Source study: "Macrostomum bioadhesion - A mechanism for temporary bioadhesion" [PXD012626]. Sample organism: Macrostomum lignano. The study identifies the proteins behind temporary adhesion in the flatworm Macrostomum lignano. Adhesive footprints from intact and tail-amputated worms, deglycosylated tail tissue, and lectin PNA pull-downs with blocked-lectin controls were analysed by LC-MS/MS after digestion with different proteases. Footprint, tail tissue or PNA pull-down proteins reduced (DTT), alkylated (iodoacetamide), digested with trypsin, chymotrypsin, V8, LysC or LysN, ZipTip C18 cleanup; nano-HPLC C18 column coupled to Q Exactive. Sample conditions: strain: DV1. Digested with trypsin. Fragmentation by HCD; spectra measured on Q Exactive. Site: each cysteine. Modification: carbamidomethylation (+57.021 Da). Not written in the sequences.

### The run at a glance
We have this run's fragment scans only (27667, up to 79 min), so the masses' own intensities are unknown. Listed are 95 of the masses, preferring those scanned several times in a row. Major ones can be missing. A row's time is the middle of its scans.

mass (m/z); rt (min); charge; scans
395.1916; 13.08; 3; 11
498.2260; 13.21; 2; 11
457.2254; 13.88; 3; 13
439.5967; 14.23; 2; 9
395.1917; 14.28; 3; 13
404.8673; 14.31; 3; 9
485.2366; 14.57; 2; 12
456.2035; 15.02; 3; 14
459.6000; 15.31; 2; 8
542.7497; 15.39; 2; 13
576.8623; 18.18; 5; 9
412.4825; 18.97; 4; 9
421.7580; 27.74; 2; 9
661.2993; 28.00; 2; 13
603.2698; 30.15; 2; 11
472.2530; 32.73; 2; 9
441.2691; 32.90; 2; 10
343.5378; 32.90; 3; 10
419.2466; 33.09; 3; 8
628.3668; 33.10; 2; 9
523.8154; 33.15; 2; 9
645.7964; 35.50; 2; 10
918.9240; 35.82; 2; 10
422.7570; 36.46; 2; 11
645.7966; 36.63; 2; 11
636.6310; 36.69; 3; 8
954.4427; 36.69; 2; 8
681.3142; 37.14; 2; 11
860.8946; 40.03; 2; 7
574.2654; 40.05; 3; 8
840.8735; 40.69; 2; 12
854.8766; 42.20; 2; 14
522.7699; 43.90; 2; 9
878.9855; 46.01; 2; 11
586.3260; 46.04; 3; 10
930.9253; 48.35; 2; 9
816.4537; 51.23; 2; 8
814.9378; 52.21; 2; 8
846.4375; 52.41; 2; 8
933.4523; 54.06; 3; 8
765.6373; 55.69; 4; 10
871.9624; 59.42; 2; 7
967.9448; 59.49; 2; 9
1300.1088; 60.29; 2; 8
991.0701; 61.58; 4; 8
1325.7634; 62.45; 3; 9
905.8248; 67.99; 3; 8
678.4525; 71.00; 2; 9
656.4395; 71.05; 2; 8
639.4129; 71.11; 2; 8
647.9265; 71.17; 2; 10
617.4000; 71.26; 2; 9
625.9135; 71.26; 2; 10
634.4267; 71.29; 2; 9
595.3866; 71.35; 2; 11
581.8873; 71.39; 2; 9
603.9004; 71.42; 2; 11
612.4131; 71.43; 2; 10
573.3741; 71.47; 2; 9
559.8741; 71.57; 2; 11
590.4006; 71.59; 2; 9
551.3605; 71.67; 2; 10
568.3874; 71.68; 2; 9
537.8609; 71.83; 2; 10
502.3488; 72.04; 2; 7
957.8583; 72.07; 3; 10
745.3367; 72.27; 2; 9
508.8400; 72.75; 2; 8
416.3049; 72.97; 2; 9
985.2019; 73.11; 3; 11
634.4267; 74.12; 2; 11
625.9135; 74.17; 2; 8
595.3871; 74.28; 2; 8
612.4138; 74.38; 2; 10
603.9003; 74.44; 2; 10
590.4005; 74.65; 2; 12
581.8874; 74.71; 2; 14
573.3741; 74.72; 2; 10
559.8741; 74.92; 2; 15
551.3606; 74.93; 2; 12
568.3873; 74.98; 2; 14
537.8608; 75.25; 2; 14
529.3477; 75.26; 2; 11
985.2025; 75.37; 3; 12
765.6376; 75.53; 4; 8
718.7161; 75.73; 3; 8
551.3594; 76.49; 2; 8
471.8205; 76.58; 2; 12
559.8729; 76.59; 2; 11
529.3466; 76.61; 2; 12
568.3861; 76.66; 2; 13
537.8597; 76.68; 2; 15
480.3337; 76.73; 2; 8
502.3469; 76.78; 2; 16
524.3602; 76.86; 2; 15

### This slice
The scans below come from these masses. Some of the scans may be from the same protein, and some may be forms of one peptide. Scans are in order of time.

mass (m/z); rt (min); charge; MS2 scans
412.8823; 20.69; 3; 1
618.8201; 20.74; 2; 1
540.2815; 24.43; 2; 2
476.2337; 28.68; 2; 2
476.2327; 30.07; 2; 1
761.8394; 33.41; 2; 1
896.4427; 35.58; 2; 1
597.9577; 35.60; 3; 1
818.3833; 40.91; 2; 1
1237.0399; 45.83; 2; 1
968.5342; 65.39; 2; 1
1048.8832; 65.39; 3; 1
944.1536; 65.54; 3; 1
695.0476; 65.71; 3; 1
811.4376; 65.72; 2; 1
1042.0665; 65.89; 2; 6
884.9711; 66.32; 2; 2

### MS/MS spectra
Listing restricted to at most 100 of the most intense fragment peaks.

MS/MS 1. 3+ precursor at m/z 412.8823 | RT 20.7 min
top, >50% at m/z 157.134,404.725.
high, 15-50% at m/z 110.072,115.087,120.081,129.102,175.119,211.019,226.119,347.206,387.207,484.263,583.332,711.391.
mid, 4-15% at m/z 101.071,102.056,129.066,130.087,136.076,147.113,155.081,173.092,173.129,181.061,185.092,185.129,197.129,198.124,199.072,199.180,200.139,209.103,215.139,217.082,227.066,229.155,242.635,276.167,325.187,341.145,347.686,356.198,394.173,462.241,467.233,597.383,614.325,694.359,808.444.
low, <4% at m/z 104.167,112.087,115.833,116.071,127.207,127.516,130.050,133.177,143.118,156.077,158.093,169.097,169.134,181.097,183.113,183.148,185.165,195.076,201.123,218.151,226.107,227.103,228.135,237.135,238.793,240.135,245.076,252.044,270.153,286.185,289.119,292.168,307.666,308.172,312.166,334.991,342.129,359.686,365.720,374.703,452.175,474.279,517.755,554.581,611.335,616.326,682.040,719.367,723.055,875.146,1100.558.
Candidate sequences: {"ALEDPQVHATR": "confident"}
Source protein: Heat shock protein 90 (hsp90, A0A0M4HFL9)
Peak assignments: 175.119 y1 +R; 276.167 y2 +T; 347.206 y3 +A; 484.263 y4 +H; 242.635 y4 2+; 583.332 y5 +V; 292.168 y5 2+; 711.391 y6 +Q; 356.198 y6 2+; 808.444 y7 +P; 404.725 y7 2+; 462.241 y8 2+ +D; 185.129 b2 +AL; 158.093 y1-NH3; 467.233 y4-NH3; 694.359 y6-NH3; 347.686 y6-NH3 2+; 517.755 y9-H2O 2+; 157.134 a2; 155.081 int. AT-H2O; 173.092 int. AT; 198.124 int. PQ-CO; 200.139 int. QV-CO; 209.103 int. HA; 217.082 int. ED-CO; 226.119 int. PQ; 227.066 int. ED-H2O; 228.135 int. QV; 237.135 int. VH; 245.076 int. ED; 308.172 int. VHA; 325.187 int. PQV; 341.145 int. DPQ; 342.129 int. EDP; 101.071 immonium Q; 102.056 immonium E; 110.072 immonium H; 112.087 immonium R-NH3

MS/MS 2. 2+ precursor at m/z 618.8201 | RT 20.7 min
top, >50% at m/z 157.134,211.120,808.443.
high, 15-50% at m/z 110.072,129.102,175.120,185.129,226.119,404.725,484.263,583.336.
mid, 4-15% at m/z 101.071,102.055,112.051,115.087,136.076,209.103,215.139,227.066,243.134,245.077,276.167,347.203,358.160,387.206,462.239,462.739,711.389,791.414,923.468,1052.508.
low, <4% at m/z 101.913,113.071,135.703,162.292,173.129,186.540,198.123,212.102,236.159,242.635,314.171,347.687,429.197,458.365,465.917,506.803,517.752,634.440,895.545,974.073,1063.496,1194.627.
The same neutral mass as scan 1, at another charge and at about the same time. Shared peaks include scan 1's y2, y3, y4, y5, y6, y7, y7 2+ and y8 2+.
Candidate sequences: {"ALEDPQVHATR": "confident"}
Source protein: Heat shock protein 90 (hsp90, A0A0M4HFL9)
Peak assignments: 175.120 y1 +R; 276.167 y2 +T; 347.203 y3 +A; 484.263 y4 +H; 583.336 y5 +V; 711.389 y6 +Q; 808.443 y7 +P; 404.725 y7 2+; 923.468 y8 +D; 462.239 y8 2+; 1052.508 y9 +E; 185.129 b2 +AL; 314.171 b3 +E; 429.197 b4 +D; 347.687 y6-NH3 2+; 791.414 y7-NH3; 517.752 y9-H2O 2+; 157.134 a2; 198.123 int. PQ-CO; 209.103 int. HA; 215.139 int. LE-CO; 226.119 int. PQ; 227.066 int. ED-H2O; 243.134 int. LE; 245.077 int. ED; 358.160 int. LED; 101.071 immonium Q; 102.055 immonium E; 110.072 immonium H

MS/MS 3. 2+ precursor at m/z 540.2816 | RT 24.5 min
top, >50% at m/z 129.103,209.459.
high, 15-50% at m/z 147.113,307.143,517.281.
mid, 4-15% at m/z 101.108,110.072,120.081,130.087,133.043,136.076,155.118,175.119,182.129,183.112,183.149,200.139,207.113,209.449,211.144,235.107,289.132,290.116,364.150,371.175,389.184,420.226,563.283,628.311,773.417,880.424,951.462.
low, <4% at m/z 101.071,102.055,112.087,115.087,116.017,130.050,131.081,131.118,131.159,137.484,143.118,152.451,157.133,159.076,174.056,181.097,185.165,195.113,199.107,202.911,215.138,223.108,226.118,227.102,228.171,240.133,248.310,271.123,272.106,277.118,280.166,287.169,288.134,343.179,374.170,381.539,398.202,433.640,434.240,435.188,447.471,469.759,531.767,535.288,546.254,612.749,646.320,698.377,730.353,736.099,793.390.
Candidate sequences: {"KASFEPLCK": "confident"}
Source protein: Heat shock protein 90 (hsp90, A0A0M4HFL9)
Peak assignments: 147.113 y1 +K; 307.143 y2 +C; 420.226 y3 +L; 517.281 y4 +P; 646.320 y5 +E; 793.390 y6 +F; 880.424 y7 +S; 951.462 y8 +A; 200.139 b2 +KA; 287.169 b3 +S; 434.240 b4 +F; 563.283 b5 +E; 773.417 b7 +PL; 129.103 y1-H2O; 130.087 y1-NH3; 289.132 y2-H2O; 290.116 y2-NH3; 628.311 y5-H2O; 182.129 b2-H2O; 183.112 b2-NH3; 546.254 b5-NH3; 101.108 a1; 535.288 a5; 531.767 precursor-NH3 2+; 364.150 int. SFE; 371.175 int. PLC; 374.170 int. FEP; 435.188 int. ASFE; 102.055 immonium E; 120.081 immonium F; 133.043 immonium C(cam)

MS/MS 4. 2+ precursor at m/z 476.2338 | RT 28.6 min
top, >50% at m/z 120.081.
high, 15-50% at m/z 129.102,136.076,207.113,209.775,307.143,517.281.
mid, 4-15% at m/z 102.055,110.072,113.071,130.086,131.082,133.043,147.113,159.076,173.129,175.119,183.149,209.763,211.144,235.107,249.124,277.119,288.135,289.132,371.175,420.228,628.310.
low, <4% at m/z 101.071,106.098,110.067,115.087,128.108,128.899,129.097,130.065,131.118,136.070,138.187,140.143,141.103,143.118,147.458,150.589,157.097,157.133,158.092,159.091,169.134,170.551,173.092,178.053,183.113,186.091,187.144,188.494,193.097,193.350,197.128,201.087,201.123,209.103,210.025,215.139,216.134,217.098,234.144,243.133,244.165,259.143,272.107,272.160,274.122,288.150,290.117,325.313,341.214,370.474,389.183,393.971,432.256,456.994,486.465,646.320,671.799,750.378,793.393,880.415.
Compared with scan 3, this peptide measures about 128.10 Da lighter. Shared peaks include that scan's y1, y2, y3, y4, y5, y6 and y7. Moved by the same mass: that scan's b3 to 159.076 (b2 here).
Candidate sequences: {"ASFEPLCK": "confident"}
Source protein: Heat shock protein 90 (hsp90, A0A0M4HFL9)
Peak assignments: 147.113 y1 +K; 307.143 y2 +C; 420.228 y3 +L; 517.281 y4 +P; 259.143 y4 2+; 646.320 y5 +E; 793.393 y6 +F; 880.415 y7 +S; 159.076 b2 +AS; 129.102 y1-H2O; 130.086 y1-NH3; 289.132 y2-H2O; 290.117 y2-NH3; 628.310 y5-H2O; 288.135 b3-H2O; 131.082 a2; 183.149 int. PL-CO; 207.113 int. SF-CO; 211.144 int. PL; 217.098 int. SF-H2O; 235.107 int. SF; 249.124 int. FE-CO; 274.122 int. LC; 277.119 int. FE; 371.175 int. PLC; 102.055 immonium E; 120.081 immonium F; 133.043 immonium C(cam)

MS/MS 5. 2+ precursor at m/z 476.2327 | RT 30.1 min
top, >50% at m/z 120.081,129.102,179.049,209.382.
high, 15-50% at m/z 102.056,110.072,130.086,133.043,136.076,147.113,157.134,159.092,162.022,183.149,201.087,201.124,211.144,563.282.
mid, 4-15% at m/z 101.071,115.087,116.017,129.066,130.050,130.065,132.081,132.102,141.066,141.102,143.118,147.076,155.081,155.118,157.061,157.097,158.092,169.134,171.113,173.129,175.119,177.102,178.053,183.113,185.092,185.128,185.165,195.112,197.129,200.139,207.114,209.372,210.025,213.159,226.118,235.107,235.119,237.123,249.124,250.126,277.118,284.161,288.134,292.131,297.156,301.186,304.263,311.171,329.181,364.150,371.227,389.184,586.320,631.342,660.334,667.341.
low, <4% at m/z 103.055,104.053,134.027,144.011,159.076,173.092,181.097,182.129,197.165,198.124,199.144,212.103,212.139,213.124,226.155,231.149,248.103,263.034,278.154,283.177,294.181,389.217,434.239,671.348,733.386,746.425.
Compared with scan 3, the neutral mass is about 128.10 Da lighter. Shared peaks include that scan's b2, b4 and b5. Shifted by that mass: scan 3's y2 to 179.049 (y1 here), y3 to 292.131 (y2 here), y4 to 389.184 (y3 here).
Candidate sequences: {"KASFEPLC": "confident"}
Source protein: Heat shock protein 90 (hsp90, A0A0M4HFL9)
Peak assignments: 179.049 y1 +C; 292.131 y2 +L; 389.184 y3 +P; 200.139 b2 +KA; 434.239 b4 +SF; 563.282 b5 +E; 660.334 b6 +P; 182.129 b2-H2O; 183.113 b2-NH3; 364.150 int. SFE; 102.056 immonium E; 120.081 immonium F; 133.043 immonium C(cam)

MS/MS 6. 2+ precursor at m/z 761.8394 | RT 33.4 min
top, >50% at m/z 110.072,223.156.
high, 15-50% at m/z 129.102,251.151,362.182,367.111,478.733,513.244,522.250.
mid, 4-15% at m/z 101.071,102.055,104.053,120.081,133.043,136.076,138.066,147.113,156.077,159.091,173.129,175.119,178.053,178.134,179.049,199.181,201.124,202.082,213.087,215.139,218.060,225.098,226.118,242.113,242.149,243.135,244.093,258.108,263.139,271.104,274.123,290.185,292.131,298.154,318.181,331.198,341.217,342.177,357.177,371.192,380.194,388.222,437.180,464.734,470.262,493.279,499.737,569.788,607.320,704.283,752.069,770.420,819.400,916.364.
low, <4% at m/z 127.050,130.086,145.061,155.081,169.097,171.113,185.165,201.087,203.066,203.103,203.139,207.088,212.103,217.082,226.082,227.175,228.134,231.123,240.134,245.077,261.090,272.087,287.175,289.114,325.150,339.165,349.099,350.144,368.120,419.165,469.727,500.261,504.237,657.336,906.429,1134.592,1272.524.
Candidate sequences: {"HLEINPDHSICGM": "confident"}
Source protein: Heat shock protein 90 (hsp90, A0A0M4HFL9)
Peak assignments: 367.111 y3 +CGM; 704.283 y6 +HSI; 916.364 y8 +PD; 1272.524 y11 +EIN; 251.151 b2 +HL; 380.194 b3 +E; 493.279 b4 +I; 607.320 b5 +N; 819.400 b7 +PD; 478.733 b8 2+ +H; 522.250 b9 2+ +S; 349.099 y3-H2O; 362.182 b3-H2O; 469.727 b8-H2O 2+; 513.244 b9-H2O 2+; 569.788 b10-H2O 2+; 223.156 a2; 173.129 int. SI-CO; 201.124 int. SI; 207.088 int. HS-H2O; 212.103 int. NP; 213.087 int. PD; 215.139 int. LE-CO; 218.060 int. CG; 225.098 int. HS; 228.134 int. IN; 243.135 int. LE; 274.123 int. IC; 339.165 int. EIN-H2O; 350.144 int. PDH; 357.177 int. EIN; 437.180 int. PDHS; 470.262 int. LEIN; 102.055 immonium E; 104.053 immonium M; 110.072 immonium H; 133.043 immonium C(cam)

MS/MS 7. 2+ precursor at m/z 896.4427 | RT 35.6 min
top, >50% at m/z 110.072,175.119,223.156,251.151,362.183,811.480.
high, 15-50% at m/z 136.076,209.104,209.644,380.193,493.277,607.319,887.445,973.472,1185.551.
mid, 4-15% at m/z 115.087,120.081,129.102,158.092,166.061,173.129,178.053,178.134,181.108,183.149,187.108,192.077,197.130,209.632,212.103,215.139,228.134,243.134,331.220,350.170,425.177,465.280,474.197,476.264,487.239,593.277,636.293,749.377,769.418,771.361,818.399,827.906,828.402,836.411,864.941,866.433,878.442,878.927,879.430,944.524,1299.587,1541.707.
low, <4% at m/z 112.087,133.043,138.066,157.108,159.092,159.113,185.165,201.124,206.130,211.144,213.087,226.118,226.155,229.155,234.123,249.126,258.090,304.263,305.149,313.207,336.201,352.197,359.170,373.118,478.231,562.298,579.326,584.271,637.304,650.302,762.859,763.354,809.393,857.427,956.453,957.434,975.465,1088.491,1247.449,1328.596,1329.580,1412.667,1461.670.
Against scan 6, the neutral mass is about 269.21 Da heavier. Shared peaks include scan 6's b2, b3, b4 and b5. Moved by the same mass: that scan's y6 to 973.472 (y8 here), y8 to 1185.551 (y10 here), y11 to 1541.707 (y13 here).
Candidate sequences: {"HLEINPDHSICGMLR": "probable"}
Source protein: Heat shock protein 90 (hsp90, A0A0M4HFL9)
Peak assignments: 175.119 y1 +R; 476.264 y4 +GML; 636.293 y5 +C; 749.377 y6 +I; 836.411 y7 +S; 973.472 y8 +H; 487.239 y8 2+; 1088.491 y9 +D; 1185.551 y10 +P; 593.277 y10 2+; 1299.587 y11 +N; 650.302 y11 2+; 1412.667 y12 +I; 1541.707 y13 +E; 771.361 y13 2+; 827.906 y14 2+ +L; 251.151 b2 +HL; 380.193 b3 +E; 493.277 b4 +I; 607.319 b5 +N; 956.453 b8 +PDH; 157.108 y1-H2O; 158.092 y1-NH3; 818.399 y7-H2O; 478.231 y8-H2O 2+; 584.271 y10-H2O 2+; 762.859 y13-NH3 2+; 362.183 b3-H2O; 223.156 a2; 352.197 a3; 465.280 a4; 579.326 a5; 173.129 int. SI-CO; 201.124 int. SI; 212.103 int. NP; 213.087 int. PD; 215.139 int. LE-CO; 228.134 int. IN; 243.134 int. LE; 110.072 immonium H; 112.087 immonium R-NH3; 133.043 immonium C(cam); 763.354 y13-NH3 2+ 13C; 828.402 y14 2+ 13C

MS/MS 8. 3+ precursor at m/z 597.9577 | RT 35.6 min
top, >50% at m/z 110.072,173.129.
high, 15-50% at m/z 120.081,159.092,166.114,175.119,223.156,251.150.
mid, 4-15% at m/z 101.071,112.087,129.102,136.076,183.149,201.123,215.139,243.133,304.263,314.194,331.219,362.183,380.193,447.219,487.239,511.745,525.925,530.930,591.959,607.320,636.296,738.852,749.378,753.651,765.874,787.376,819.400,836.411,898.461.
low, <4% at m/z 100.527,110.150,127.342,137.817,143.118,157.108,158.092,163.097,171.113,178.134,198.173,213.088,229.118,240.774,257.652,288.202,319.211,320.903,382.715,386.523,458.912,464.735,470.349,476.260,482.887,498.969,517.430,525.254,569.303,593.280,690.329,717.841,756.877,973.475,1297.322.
Same neutral mass as scan 7, in a different charge state and at about the same time. Recurring here: scan 7's b5, y1, y5, y6, y7, y8, y8 2+ and y10 2+.
Candidate sequences: {"HLEINPDHSICGMLR": "confident"}
Source protein: Heat shock protein 90 (hsp90, A0A0M4HFL9)
Peak assignments: 175.119 y1 +R; 288.202 y2 +L; 636.296 y5 +CGM; 749.378 y6 +I; 836.411 y7 +S; 973.475 y8 +H; 487.239 y8 2+; 593.280 y10 2+ +PD; 251.150 b2 +HL; 380.193 b3 +E; 607.320 b5 +IN; 819.400 b7 +PD; 157.108 y1-H2O; 158.092 y1-NH3; 362.183 b3-H2O; 223.156 a2; 591.959 precursor-H2O 3+; 173.129 int. SI-CO; 201.123 int. SI; 213.088 int. PD; 215.139 int. LE-CO; 243.133 int. LE; 110.072 immonium H; 112.087 immonium R-NH3

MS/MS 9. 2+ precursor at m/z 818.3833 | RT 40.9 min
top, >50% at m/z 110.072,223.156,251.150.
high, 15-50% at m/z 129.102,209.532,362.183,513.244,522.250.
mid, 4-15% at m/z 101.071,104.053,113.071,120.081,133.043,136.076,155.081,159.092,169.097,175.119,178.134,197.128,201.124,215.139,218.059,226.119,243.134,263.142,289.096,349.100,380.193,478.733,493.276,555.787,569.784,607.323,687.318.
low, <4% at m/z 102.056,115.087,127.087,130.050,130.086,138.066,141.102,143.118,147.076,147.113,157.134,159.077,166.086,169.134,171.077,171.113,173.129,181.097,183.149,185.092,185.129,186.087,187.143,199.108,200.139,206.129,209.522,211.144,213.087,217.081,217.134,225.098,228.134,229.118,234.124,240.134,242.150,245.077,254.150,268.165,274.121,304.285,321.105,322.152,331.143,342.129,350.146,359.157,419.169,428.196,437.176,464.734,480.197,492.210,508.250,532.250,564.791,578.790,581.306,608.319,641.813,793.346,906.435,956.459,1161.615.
Against scan 6, the neutral mass is about 113.09 Da heavier. The peaks in common include scan 6's b2, b3, b4, b5, b8 2+ and b9 2+. Shifted by that mass: that scan's y3 to 480.197 (y4 here).
Candidate sequences: {"HLEINPDHSICGML": "confident"}
Source protein: Heat shock protein 90 (hsp90, A0A0M4HFL9)
Peak assignments: 263.142 y2 +ML; 480.197 y4 +CG; 251.150 b2 +HL; 380.193 b3 +E; 493.276 b4 +I; 607.323 b5 +N; 956.459 b8 +PDH; 478.733 b8 2+; 522.250 b9 2+ +S; 578.790 b10 2+ +I; 687.318 b12 2+ +CG; 362.183 b3-H2O; 513.244 b9-H2O 2+; 569.784 b10-H2O 2+; 223.156 a2; 173.129 int. SI-CO; 185.092 int. PD-CO; 200.139 int. IN-CO; 201.124 int. SI; 213.087 int. PD; 215.139 int. LE-CO; 218.059 int. CG; 225.098 int. HS; 228.134 int. IN; 243.134 int. LE; 274.121 int. IC; 331.143 int. ICG; 349.100 int. CGM; 350.146 int. PDH; 437.176 int. PDHS; 102.056 immonium E; 104.053 immonium M; 110.072 immonium H; 133.043 immonium C(cam)

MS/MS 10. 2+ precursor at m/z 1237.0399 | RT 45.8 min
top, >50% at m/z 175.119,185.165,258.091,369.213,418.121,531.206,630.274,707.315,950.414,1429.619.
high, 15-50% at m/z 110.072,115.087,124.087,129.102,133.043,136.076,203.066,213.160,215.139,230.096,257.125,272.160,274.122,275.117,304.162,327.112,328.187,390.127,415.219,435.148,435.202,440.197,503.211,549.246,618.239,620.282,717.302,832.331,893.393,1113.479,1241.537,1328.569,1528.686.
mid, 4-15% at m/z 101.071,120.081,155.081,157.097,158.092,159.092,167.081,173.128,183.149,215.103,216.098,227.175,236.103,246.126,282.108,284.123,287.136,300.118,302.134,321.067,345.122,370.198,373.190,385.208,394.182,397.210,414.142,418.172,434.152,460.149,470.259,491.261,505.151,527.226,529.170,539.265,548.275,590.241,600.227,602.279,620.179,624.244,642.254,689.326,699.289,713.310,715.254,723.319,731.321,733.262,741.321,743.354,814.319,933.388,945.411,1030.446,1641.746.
Candidate sequences: {"LVDSPCCIVTSQYGWSANMER": "probable"}
Source protein: Heat shock protein 90 (hsp90, A0A0M4HFL9)
Peak assignments: 175.119 y1 +R; 304.162 y2 +E; 435.202 y3 +M; 549.246 y4 +N; 620.282 y5 +A; 707.315 y6 +S; 893.393 y7 +W; 950.414 y8 +G; 1113.479 y9 +Y; 1241.537 y10 +Q; 1328.569 y11 +S; 1429.619 y12 +T; 1528.686 y13 +V; 213.160 b2 +LV; 328.187 b3 +D; 415.219 b4 +S; 832.331 b7 +PCC; 945.411 b8 +I; 158.092 y1-NH3; 287.136 y2-NH3; 418.172 y3-NH3; 933.388 y8-NH3; 397.210 b4-H2O; 814.319 b7-H2O; 185.165 a2; 203.066 int. DS; 215.103 int. VD; 216.098 int. SQ; 230.096 int. PC-CO; 246.126 int. CI-CO; 258.091 int. PC; 274.122 int. CI; 282.108 int. DSP-H2O; 284.123 int. VDS-H2O; 300.118 int. DSP; 302.134 int. VDS; 321.067 int. CC; 327.112 int. SPC-H2O; 345.122 int. SPC; 373.190 int. CIV; 418.121 int. PCC; 434.152 int. CCI; 460.149 int. DSPC; 505.151 int. SPCC; 531.206 int. PCCI; 630.274 int. PCCIV; 731.321 int. PCCIVT; 101.071 immonium Q; 133.043 immonium C(cam); 136.076 immonium Y; 159.092 immonium W

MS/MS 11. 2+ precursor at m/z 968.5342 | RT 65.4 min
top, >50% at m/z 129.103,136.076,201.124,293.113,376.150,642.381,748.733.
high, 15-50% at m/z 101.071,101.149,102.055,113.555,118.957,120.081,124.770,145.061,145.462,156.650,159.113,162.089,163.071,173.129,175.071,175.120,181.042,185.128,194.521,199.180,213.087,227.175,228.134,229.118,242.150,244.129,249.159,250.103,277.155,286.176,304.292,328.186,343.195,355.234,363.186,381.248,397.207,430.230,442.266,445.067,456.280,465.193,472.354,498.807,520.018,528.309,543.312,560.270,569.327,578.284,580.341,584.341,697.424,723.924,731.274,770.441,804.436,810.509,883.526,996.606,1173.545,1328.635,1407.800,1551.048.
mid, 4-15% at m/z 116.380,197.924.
Candidate sequences: {"SVKDLVQLLYETALLSSG": "confident"}
Source protein: Heat shock protein 90 (hsp90, A0A0M4HFL9)
Peak assignments: 163.071 y2 +SG; 250.103 y3 +S; 363.186 y4 +L; 430.230 b4; 543.312 b5 +L; 642.381 b6 +V; 770.441 b7 +Q; 883.526 b8 +L; 996.606 b9 +L; 498.807 b9 2+; 580.341 b10 2+ +Y; 145.061 y2-H2O; 159.113 a2; 286.176 int. TAL; 328.186 int. DLV; 343.195 int. VKD; 355.234 int. QLL; 456.280 int. VKDL; 101.071 immonium Q; 102.055 immonium E; 136.076 immonium Y

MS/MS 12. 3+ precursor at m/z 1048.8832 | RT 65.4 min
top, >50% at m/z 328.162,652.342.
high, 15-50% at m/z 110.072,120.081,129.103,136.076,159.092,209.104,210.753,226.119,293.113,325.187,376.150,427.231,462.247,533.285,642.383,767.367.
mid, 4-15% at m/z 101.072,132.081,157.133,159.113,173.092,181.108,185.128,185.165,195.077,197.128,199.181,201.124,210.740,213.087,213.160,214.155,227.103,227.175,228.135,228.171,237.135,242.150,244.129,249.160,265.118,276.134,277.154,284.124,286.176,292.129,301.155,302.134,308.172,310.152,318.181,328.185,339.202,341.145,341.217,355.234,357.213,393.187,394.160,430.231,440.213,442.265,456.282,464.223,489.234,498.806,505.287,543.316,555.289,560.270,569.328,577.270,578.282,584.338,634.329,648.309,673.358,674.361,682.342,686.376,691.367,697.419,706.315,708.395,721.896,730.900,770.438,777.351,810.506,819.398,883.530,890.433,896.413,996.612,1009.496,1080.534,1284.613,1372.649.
Compared with scan 11, this peptide measures about 1208.57 Da heavier. Shared peaks include that scan's b4, b5, b6, b7, b8, b9 and b9 2+.
Candidate sequences: {"SVKDLVQLLYETALLSSGFALEDPQVHAT": "confident"}
Source protein: Heat shock protein 90 (hsp90, A0A0M4HFL9)
Peak assignments: 328.162 y3 +HAT; 427.231 y4 +V; 555.289 y5 +Q; 652.342 y6 +P; 767.367 y7 +D; 896.413 y8 +E; 1009.496 y9 +L; 1080.534 y10 +A; 1284.613 y12 +GF; 430.231 b4; 543.316 b5 +L; 642.383 b6 +V; 770.438 b7 +Q; 883.530 b8 +L; 442.265 b8 2+; 996.612 b9 +L; 498.806 b9 2+; 730.900 b13 2+; 173.092 y2-H2O; 310.152 y3-H2O; 634.329 y6-H2O; 686.376 b12-H2O 2+; 721.896 b13-H2O 2+; 159.113 a2; 157.133 int. AL-CO; 181.108 int. HA-CO; 185.128 int. AL; 185.165 int. LV-CO; 199.181 int. LL-CO; 201.124 int. LS; 209.104 int. HA; 213.087 int. DP; 213.160 int. LV; 214.155 int. QL-CO; 226.119 int. PQ; 227.175 int. LL; 228.135 int. VQ; 228.171 int. VK; 237.135 int. VH; 242.150 int. QL; 244.129 int. KD; 249.160 int. LY-CO; 265.118 int. YE-CO; 276.134 int. GFA; 277.154 int. LY; 284.124 int. ETA-H2O; 286.176 int. TAL; 292.129 int. SGF; 293.113 int. YE; 302.134 int. ETA; 308.172 int. VHA; 325.187 int. PQV; 328.185 int. DLV; 341.145 int. DPQ; 341.217 int. LVQ; 355.234 int. QLL; 357.213 int. KDL; 376.150 int. YET-H2O; 394.160 int. YET; 440.213 int. DPQV; 456.282 int. VKDL; 462.247 int. PQVH; 533.285 int. PQVHA; 101.072 immonium Q; 110.072 immonium H; 120.081 immonium F; 136.076 immonium Y

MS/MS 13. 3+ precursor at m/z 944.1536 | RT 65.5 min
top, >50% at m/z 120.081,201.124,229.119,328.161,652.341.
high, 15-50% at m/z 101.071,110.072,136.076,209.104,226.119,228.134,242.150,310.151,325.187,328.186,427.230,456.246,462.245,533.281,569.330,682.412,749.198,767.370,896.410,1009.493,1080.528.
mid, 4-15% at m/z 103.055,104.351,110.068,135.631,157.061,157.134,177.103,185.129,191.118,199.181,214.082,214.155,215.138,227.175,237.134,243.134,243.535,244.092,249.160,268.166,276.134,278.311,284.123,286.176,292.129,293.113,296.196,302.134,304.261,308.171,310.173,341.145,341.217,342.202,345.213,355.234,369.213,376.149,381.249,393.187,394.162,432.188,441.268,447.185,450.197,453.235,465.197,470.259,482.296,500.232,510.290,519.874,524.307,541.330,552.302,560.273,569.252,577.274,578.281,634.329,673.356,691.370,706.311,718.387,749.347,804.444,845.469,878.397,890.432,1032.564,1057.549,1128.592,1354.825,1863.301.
Relative to scan 12, this peptide measures about 314.19 Da lighter. Shared peaks include scan 12's y3, y4, y6, y7, y8, y9 and y10. Moved by the same mass: scan 12's b6 to 328.186 (b3 here), b7 to 456.246 (b4 here), b8 to 569.330 (b5 here), b9 to 682.412 (b6 here).
Candidate sequences: {"DLVQLLYETALLSSGFALEDPQVHAT": "confident"}
Source protein: Heat shock protein 90 (hsp90, A0A0M4HFL9)
Peak assignments: 328.161 y3 +HAT; 427.230 y4 +V; 652.341 y6 +PQ; 767.370 y7 +D; 896.410 y8 +E; 1009.493 y9 +L; 1080.528 y10 +A; 229.119 b2 +DL; 328.186 b3 +V; 456.246 b4 +Q; 569.330 b5 +L; 682.412 b6 +L; 845.469 b7 +Y; 310.151 y3-H2O; 634.329 y6-H2O; 878.397 y8-H2O; 310.173 b3-H2O; 552.302 b5-NH3; 1057.549 b9-H2O; 1128.592 b10-H2O; 201.124 a2; 157.134 int. AL-CO; 185.129 int. AL; 199.181 int. LL-CO; 209.104 int. HA; 214.155 int. QL-CO; 215.138 int. LE-CO; 226.119 int. PQ; 227.175 int. LL; 228.134 int. VQ; 237.134 int. VH; 242.150 int. QL; 243.134 int. LE; 268.166 int. TAL-H2O; 276.134 int. GFA; 284.123 int. ETA-H2O; 286.176 int. TAL; 292.129 int. SGF; 293.113 int. YE; 302.134 int. ETA; 308.171 int. VHA; 325.187 int. PQV; 341.145 int. DPQ; 341.217 int. LVQ; 355.234 int. QLL; 376.149 int. YET-H2O; 394.162 int. YET; 462.245 int. PQVH; 465.197 int. YETA; 533.281 int. PQVHA; 101.071 immonium Q; 110.072 immonium H; 120.081 immonium F; 136.076 immonium Y

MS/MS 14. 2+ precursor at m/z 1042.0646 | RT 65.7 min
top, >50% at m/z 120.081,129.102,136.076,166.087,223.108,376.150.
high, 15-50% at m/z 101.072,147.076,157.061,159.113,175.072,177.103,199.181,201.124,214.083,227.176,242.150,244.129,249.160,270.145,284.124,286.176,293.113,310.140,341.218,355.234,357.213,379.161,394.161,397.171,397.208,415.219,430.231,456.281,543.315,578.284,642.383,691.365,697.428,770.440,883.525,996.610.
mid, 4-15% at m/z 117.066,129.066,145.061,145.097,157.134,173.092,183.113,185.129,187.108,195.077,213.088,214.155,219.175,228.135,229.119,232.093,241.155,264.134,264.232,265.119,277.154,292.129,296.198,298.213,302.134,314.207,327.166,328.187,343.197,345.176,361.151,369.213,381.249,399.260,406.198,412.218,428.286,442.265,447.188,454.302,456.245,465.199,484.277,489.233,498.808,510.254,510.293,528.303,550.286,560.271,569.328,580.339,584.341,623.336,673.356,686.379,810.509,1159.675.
Compared with scan 11, the neutral mass is about 147.06 Da heavier. Recurring here: that scan's b4, b5, b6, b7, b8, b9, b9 2+ and b10 2+. Moved by the same mass: scan 11's y2 to 310.140 (y3 here), y3 to 397.171 (y4 here), y4 to 510.254 (y5 here).
Candidate sequences: {"SVKDLVQLLYETALLSSGF": "confident"}
Source protein: Heat shock protein 90 (hsp90, A0A0M4HFL9)
Peak assignments: 166.087 y1 +F; 223.108 y2 +G; 310.140 y3 +S; 397.171 y4 +S; 510.254 y5 +L; 623.336 y6 +L; 187.108 b2 +SV; 430.231 b4 +KD; 543.315 b5 +L; 642.383 b6 +V; 770.440 b7 +Q; 883.525 b8 +L; 996.610 b9 +L; 498.808 b9 2+; 1159.675 b10 +Y; 580.339 b10 2+; 292.129 y3-H2O; 379.161 y4-H2O; 412.218 b4-H2O; 686.379 b12-H2O 2+; 159.113 a2; 214.083 int. SSG-H2O; 232.093 int. SSG; 284.124 int. ETA-H2O; 286.176 int. TAL; 296.198 int. LLS-H2O; 298.213 int. ALL; 302.134 int. ETA; 314.207 int. LLS; 328.187 int. DLV; 341.218 int. LVQ; 343.197 int. VKD; 345.176 int. LSSG; 355.234 int. QLL; 357.213 int. KDL; 376.150 int. YET-H2O; 394.161 int. YET; 399.260 int. TALL; 406.198 int. LYE; 415.219 int. ETAL; 454.302 int. LVQL; 456.245 int. DLVQ; 456.281 int. VKDL; 465.199 int. YETA; 101.072 immonium Q; 120.081 immonium F; 136.076 immonium Y

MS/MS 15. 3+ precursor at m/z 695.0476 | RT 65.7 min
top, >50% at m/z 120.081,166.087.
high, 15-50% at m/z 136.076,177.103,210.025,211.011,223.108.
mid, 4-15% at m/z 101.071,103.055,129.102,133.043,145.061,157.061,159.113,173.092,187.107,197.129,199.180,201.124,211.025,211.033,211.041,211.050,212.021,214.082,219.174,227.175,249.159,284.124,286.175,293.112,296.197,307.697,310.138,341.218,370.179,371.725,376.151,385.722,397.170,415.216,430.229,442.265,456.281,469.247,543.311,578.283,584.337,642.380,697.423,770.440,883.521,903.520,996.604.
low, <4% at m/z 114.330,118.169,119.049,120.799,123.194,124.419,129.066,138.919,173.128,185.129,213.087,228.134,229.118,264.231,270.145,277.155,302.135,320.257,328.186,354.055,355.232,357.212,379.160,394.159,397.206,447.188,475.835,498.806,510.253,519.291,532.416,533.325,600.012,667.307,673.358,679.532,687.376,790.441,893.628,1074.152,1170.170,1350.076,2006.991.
The same neutral mass as scan 14, at another charge and at about the same time. Shared peaks include that scan's b8, b9, b9 2+, y1, y2, y3, y4 and y5.
Candidate sequences: {"SVKDLVQLLYETALLSSGF": "confident"}
Source protein: Heat shock protein 90 (hsp90, A0A0M4HFL9)
Peak assignments: 166.087 y1 +F; 223.108 y2 +G; 310.138 y3 +S; 397.170 y4 +S; 510.253 y5 +L; 187.107 b2 +SV; 430.229 b4 +KD; 543.311 b5 +L; 642.380 b6 +V; 770.440 b7 +Q; 385.722 b7 2+; 883.521 b8 +L; 442.265 b8 2+; 996.604 b9 +L; 498.806 b9 2+; 379.160 y4-H2O; 159.113 a2; 145.061 int. SG; 173.092 int. TA; 173.128 int. LS-CO; 185.129 int. AL; 199.180 int. LL-CO; 201.124 int. LS; 227.175 int. LL; 228.134 int. VQ; 229.118 int. DL; 249.159 int. LY-CO; 277.155 int. LY; 284.124 int. ETA-H2O; 286.175 int. TAL; 293.112 int. YE; 302.135 int. ETA; 328.186 int. DLV; 341.218 int. LVQ; 355.232 int. QLL; 357.212 int. KDL; 376.151 int. YET-H2O; 394.159 int. YET; 415.216 int. ETAL; 456.281 int. VKDL; 101.071 immonium Q; 120.081 immonium F; 136.076 immonium Y

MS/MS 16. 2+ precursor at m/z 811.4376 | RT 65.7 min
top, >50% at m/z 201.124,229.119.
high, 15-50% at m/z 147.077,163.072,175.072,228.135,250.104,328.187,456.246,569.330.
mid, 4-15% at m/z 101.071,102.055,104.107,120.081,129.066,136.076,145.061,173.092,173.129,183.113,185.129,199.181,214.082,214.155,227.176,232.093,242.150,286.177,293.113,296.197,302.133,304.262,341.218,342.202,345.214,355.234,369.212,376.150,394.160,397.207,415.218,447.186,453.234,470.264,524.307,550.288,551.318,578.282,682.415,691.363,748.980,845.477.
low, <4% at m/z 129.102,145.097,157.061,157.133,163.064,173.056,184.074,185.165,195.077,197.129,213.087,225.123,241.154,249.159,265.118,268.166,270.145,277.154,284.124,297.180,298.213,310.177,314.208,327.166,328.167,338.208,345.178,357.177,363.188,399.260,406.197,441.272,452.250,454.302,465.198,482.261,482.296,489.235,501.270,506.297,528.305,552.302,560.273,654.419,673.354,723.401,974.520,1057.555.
Relative to scan 11, this peptide measures about 314.19 Da lighter. The peaks in common include scan 11's y2, y3 and y4. Shifted by that mass: that scan's b5 to 229.119 (b2 here), b6 to 328.187 (b3 here), b7 to 456.246 (b4 here), b8 to 569.330 (b5 here), b9 to 682.415 (b6 here).
Candidate sequences: {"DLVQLLYETALLSSG": "confident"}
Source protein: Heat shock protein 90 (hsp90, A0A0M4HFL9)
Peak assignments: 163.072 y2 +SG; 250.104 y3 +S; 363.188 y4 +L; 229.119 b2 +DL; 328.187 b3 +V; 456.246 b4 +Q; 569.330 b5 +L; 682.415 b6 +L; 845.477 b7 +Y; 974.520 b8 +E; 145.061 y2-H2O; 232.093 y3-H2O; 345.178 y4-H2O; 310.177 b3-H2O; 551.318 b5-H2O; 552.302 b5-NH3; 1057.555 b9-H2O; 201.124 a2; 654.419 a6; 145.097 int. TA-CO; 147.077 int. SS-CO; 157.061 int. SS-H2O; 157.133 int. AL-CO; 173.092 int. TA; 175.072 int. SS; 185.129 int. AL; 199.181 int. LL-CO; 214.155 int. QL-CO; 227.176 int. LL; 228.135 int. VQ; 242.150 int. QL; 249.159 int. LY-CO; 265.118 int. YE-CO; 268.166 int. TAL-H2O; 277.154 int. LY; 284.124 int. ETA-H2O; 286.177 int. TAL; 293.113 int. YE; 296.197 int. LLS-H2O; 298.213 int. ALL; 302.133 int. ETA; 314.208 int. LLS; 341.218 int. LVQ; 355.234 int. QLL; 376.150 int. YET-H2O; 394.160 int. YET; 399.260 int. TALL; 406.197 int. LYE; 415.218 int. ETAL; 454.302 int. LVQL; 465.198 int. YETA; 101.071 immonium Q; 102.055 immonium E; 136.076 immonium Y

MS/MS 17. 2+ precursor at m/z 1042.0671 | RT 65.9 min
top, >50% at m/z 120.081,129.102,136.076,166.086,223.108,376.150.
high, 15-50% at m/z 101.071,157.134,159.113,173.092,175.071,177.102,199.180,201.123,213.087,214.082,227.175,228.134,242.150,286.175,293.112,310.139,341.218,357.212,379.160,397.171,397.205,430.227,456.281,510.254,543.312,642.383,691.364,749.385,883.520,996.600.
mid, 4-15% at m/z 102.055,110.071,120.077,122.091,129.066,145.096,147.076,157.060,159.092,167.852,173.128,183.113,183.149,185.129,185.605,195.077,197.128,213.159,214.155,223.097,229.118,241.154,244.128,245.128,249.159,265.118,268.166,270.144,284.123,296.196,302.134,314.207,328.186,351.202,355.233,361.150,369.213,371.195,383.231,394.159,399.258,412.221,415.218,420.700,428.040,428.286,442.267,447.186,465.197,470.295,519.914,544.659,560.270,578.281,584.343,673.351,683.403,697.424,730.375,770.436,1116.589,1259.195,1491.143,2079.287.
The same neutral mass as scan 15, in a different charge state and at about the same time. Shared peaks include scan 15's b7, b8, b9, y1, y2, y3, y4 and y5.
Candidate sequences: {"SVKDLVQLLYETALLSSGF": "confident"}
Source protein: Heat shock protein 90 (hsp90, A0A0M4HFL9)
Peak assignments: 166.086 y1 +F; 223.108 y2 +G; 310.139 y3 +S; 397.171 y4 +S; 510.254 y5 +L; 430.227 b4; 543.312 b5 +L; 642.383 b6 +V; 770.436 b7 +Q; 883.520 b8 +L; 996.600 b9 +L; 379.160 y4-H2O; 412.221 b4-H2O; 159.113 a2; 268.166 int. TAL-H2O; 284.123 int. ETA-H2O; 286.175 int. TAL; 296.196 int. LLS-H2O; 302.134 int. ETA; 314.207 int. LLS; 328.186 int. DLV; 341.218 int. LVQ; 355.233 int. QLL; 357.212 int. KDL; 376.150 int. YET-H2O; 394.159 int. YET; 399.258 int. TALL; 415.218 int. ETAL; 456.281 int. VKDL; 465.197 int. YETA; 101.071 immonium Q; 102.055 immonium E; 120.081 immonium F; 136.076 immonium Y

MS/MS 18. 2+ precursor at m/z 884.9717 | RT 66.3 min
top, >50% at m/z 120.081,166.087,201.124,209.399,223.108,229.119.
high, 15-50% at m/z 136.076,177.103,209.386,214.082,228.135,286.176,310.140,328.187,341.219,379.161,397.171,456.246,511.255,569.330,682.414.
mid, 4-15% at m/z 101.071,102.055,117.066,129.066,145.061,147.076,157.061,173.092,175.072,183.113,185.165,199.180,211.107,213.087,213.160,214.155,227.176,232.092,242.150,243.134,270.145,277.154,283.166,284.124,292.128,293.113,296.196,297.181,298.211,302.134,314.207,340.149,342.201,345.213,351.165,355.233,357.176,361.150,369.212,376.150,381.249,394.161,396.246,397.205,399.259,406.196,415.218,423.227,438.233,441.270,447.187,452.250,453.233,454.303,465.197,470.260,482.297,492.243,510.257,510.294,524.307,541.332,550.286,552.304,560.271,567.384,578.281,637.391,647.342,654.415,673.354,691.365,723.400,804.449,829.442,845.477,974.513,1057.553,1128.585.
Relative to scan 16, the neutral mass is about 147.07 Da heavier. The peaks in common include scan 16's b2, b3, b4, b5, b6, b7 and b8. Moved by the same mass: that scan's y2 to 310.140 (y3 here), y3 to 397.171 (y4 here), y4 to 510.257 (y5 here).
Candidate sequences: {"DLVQLLYETALLSSGF": "confident"}
Source protein: Heat shock protein 90 (hsp90, A0A0M4HFL9)
Peak assignments: 166.087 y1 +F; 223.108 y2 +G; 310.140 y3 +S; 397.171 y4 +S; 510.257 y5 +L; 229.119 b2 +DL; 328.187 b3 +V; 456.246 b4 +Q; 569.330 b5 +L; 682.414 b6 +L; 845.477 b7 +Y; 974.513 b8 +E; 292.128 y3-H2O; 379.161 y4-H2O; 492.243 y5-H2O; 211.107 b2-H2O; 438.233 b4-H2O; 552.304 b5-NH3; 1057.553 b9-H2O; 1128.585 b10-H2O; 201.124 a2; 541.332 a5; 654.415 a6; 117.066 int. SG-CO; 145.061 int. SG; 147.076 int. SS-CO; 157.061 int. SS-H2O; 173.092 int. TA; 175.072 int. SS; 185.165 int. LV-CO; 199.180 int. LL-CO; 213.160 int. LV; 214.082 int. SSG-H2O; 214.155 int. QL-CO; 227.176 int. LL; 228.135 int. VQ; 232.092 int. SSG; 242.150 int. QL; 277.154 int. LY; 284.124 int. ETA-H2O; 286.176 int. TAL; 293.113 int. YE; 296.196 int. LLS-H2O; 298.211 int. ALL; 302.134 int. ETA; 314.207 int. LLS; 341.219 int. LVQ; 355.233 int. QLL; 376.150 int. YET-H2O; 394.161 int. YET; 399.259 int. TALL; 406.196 int. LYE; 415.218 int. ETAL; 454.303 int. LVQL; 465.197 int. YETA; 101.071 immonium Q; 102.055 immonium E; 120.081 immonium F; 136.076 immonium Y

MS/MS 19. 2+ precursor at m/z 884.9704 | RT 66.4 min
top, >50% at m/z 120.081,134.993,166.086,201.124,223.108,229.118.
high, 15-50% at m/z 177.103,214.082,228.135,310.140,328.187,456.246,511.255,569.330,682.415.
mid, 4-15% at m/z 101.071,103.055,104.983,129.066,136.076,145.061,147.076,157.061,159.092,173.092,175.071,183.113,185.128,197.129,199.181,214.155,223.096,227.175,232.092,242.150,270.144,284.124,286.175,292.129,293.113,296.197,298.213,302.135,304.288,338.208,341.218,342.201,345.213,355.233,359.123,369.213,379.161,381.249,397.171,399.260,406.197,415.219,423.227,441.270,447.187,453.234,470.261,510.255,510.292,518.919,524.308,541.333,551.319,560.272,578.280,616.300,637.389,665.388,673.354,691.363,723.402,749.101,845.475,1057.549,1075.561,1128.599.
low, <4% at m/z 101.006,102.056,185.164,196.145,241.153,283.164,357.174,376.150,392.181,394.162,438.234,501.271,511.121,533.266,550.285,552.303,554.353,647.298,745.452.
The same precursor as scan 18 and at about the same time. Shared peaks include scan 18's b5, b6, b7, y1, y2, y3, y4 and y5.
Candidate sequences: {"DLVQLLYETALLSSGF": "confident"}
Source protein: Heat shock protein 90 (hsp90, A0A0M4HFL9)
Peak assignments: 166.086 y1 +F; 223.108 y2 +G; 310.140 y3 +S; 397.171 y4 +S; 510.255 y5 +L; 229.118 b2 +DL; 328.187 b3 +V; 456.246 b4 +Q; 569.330 b5 +L; 682.415 b6 +L; 845.475 b7 +Y; 1075.561 b9 +ET; 292.129 y3-H2O; 379.161 y4-H2O; 438.234 b4-H2O; 551.319 b5-H2O; 552.303 b5-NH3; 665.388 b6-NH3; 1057.549 b9-H2O; 1128.599 b10-H2O; 201.124 a2; 541.333 a5; 145.061 int. SG; 147.076 int. SS-CO; 157.061 int. SS-H2O; 173.092 int. TA; 175.071 int. SS; 185.128 int. AL; 199.181 int. LL-CO; 214.082 int. SSG-H2O; 214.155 int. QL-CO; 227.175 int. LL; 228.135 int. VQ; 232.092 int. SSG; 242.150 int. QL; 284.124 int. ETA-H2O; 286.175 int. TAL; 293.113 int. YE; 298.213 int. ALL; 302.135 int. ETA; 341.218 int. LVQ; 355.233 int. QLL; 376.150 int. YET-H2O; 394.162 int. YET; 399.260 int. TALL; 406.197 int. LYE; 415.219 int. ETAL; 101.071 immonium Q; 102.056 immonium E; 120.081 immonium F; 136.076 immonium Y

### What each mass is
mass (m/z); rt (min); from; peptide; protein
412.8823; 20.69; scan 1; ALEDPQVHATR; hsp90
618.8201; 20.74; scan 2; ALEDPQVHATR; hsp90
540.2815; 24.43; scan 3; KASFEPLCK; hsp90
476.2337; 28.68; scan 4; ASFEPLCK; hsp90
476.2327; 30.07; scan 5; KASFEPLC; hsp90
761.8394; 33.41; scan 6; HLEINPDHSICGM; hsp90
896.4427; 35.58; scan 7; HLEINPDHSICGMLR; hsp90
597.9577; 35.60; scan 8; HLEINPDHSICGMLR; hsp90
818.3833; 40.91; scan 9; HLEINPDHSICGML; hsp90
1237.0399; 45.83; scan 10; LVDSPCCIVTSQYGWSANMER; hsp90
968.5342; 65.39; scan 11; SVKDLVQLLYETALLSSG; hsp90
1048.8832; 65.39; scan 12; SVKDLVQLLYETALLSSGFALEDPQVHAT; hsp90
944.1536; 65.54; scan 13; DLVQLLYETALLSSGFALEDPQVHAT; hsp90
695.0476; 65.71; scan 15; SVKDLVQLLYETALLSSGF; hsp90
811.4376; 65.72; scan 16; DLVQLLYETALLSSG; hsp90
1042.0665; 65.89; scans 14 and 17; SVKDLVQLLYETALLSSGF; hsp90
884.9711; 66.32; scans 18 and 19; DLVQLLYETALLSSGF; hsp90

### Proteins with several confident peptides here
- Scans 1, 2, 3, 4, 5, 6, 7, 8, 9, 10, 11, 12, 13, 14, 15, 16, 17, 18 and 19: 14 peptides of Heat shock protein 90 (hsp90, A0A0M4HFL9). These scans cover residues 551-559, 578-598, 619-633 and 644-673 of its 720 residues.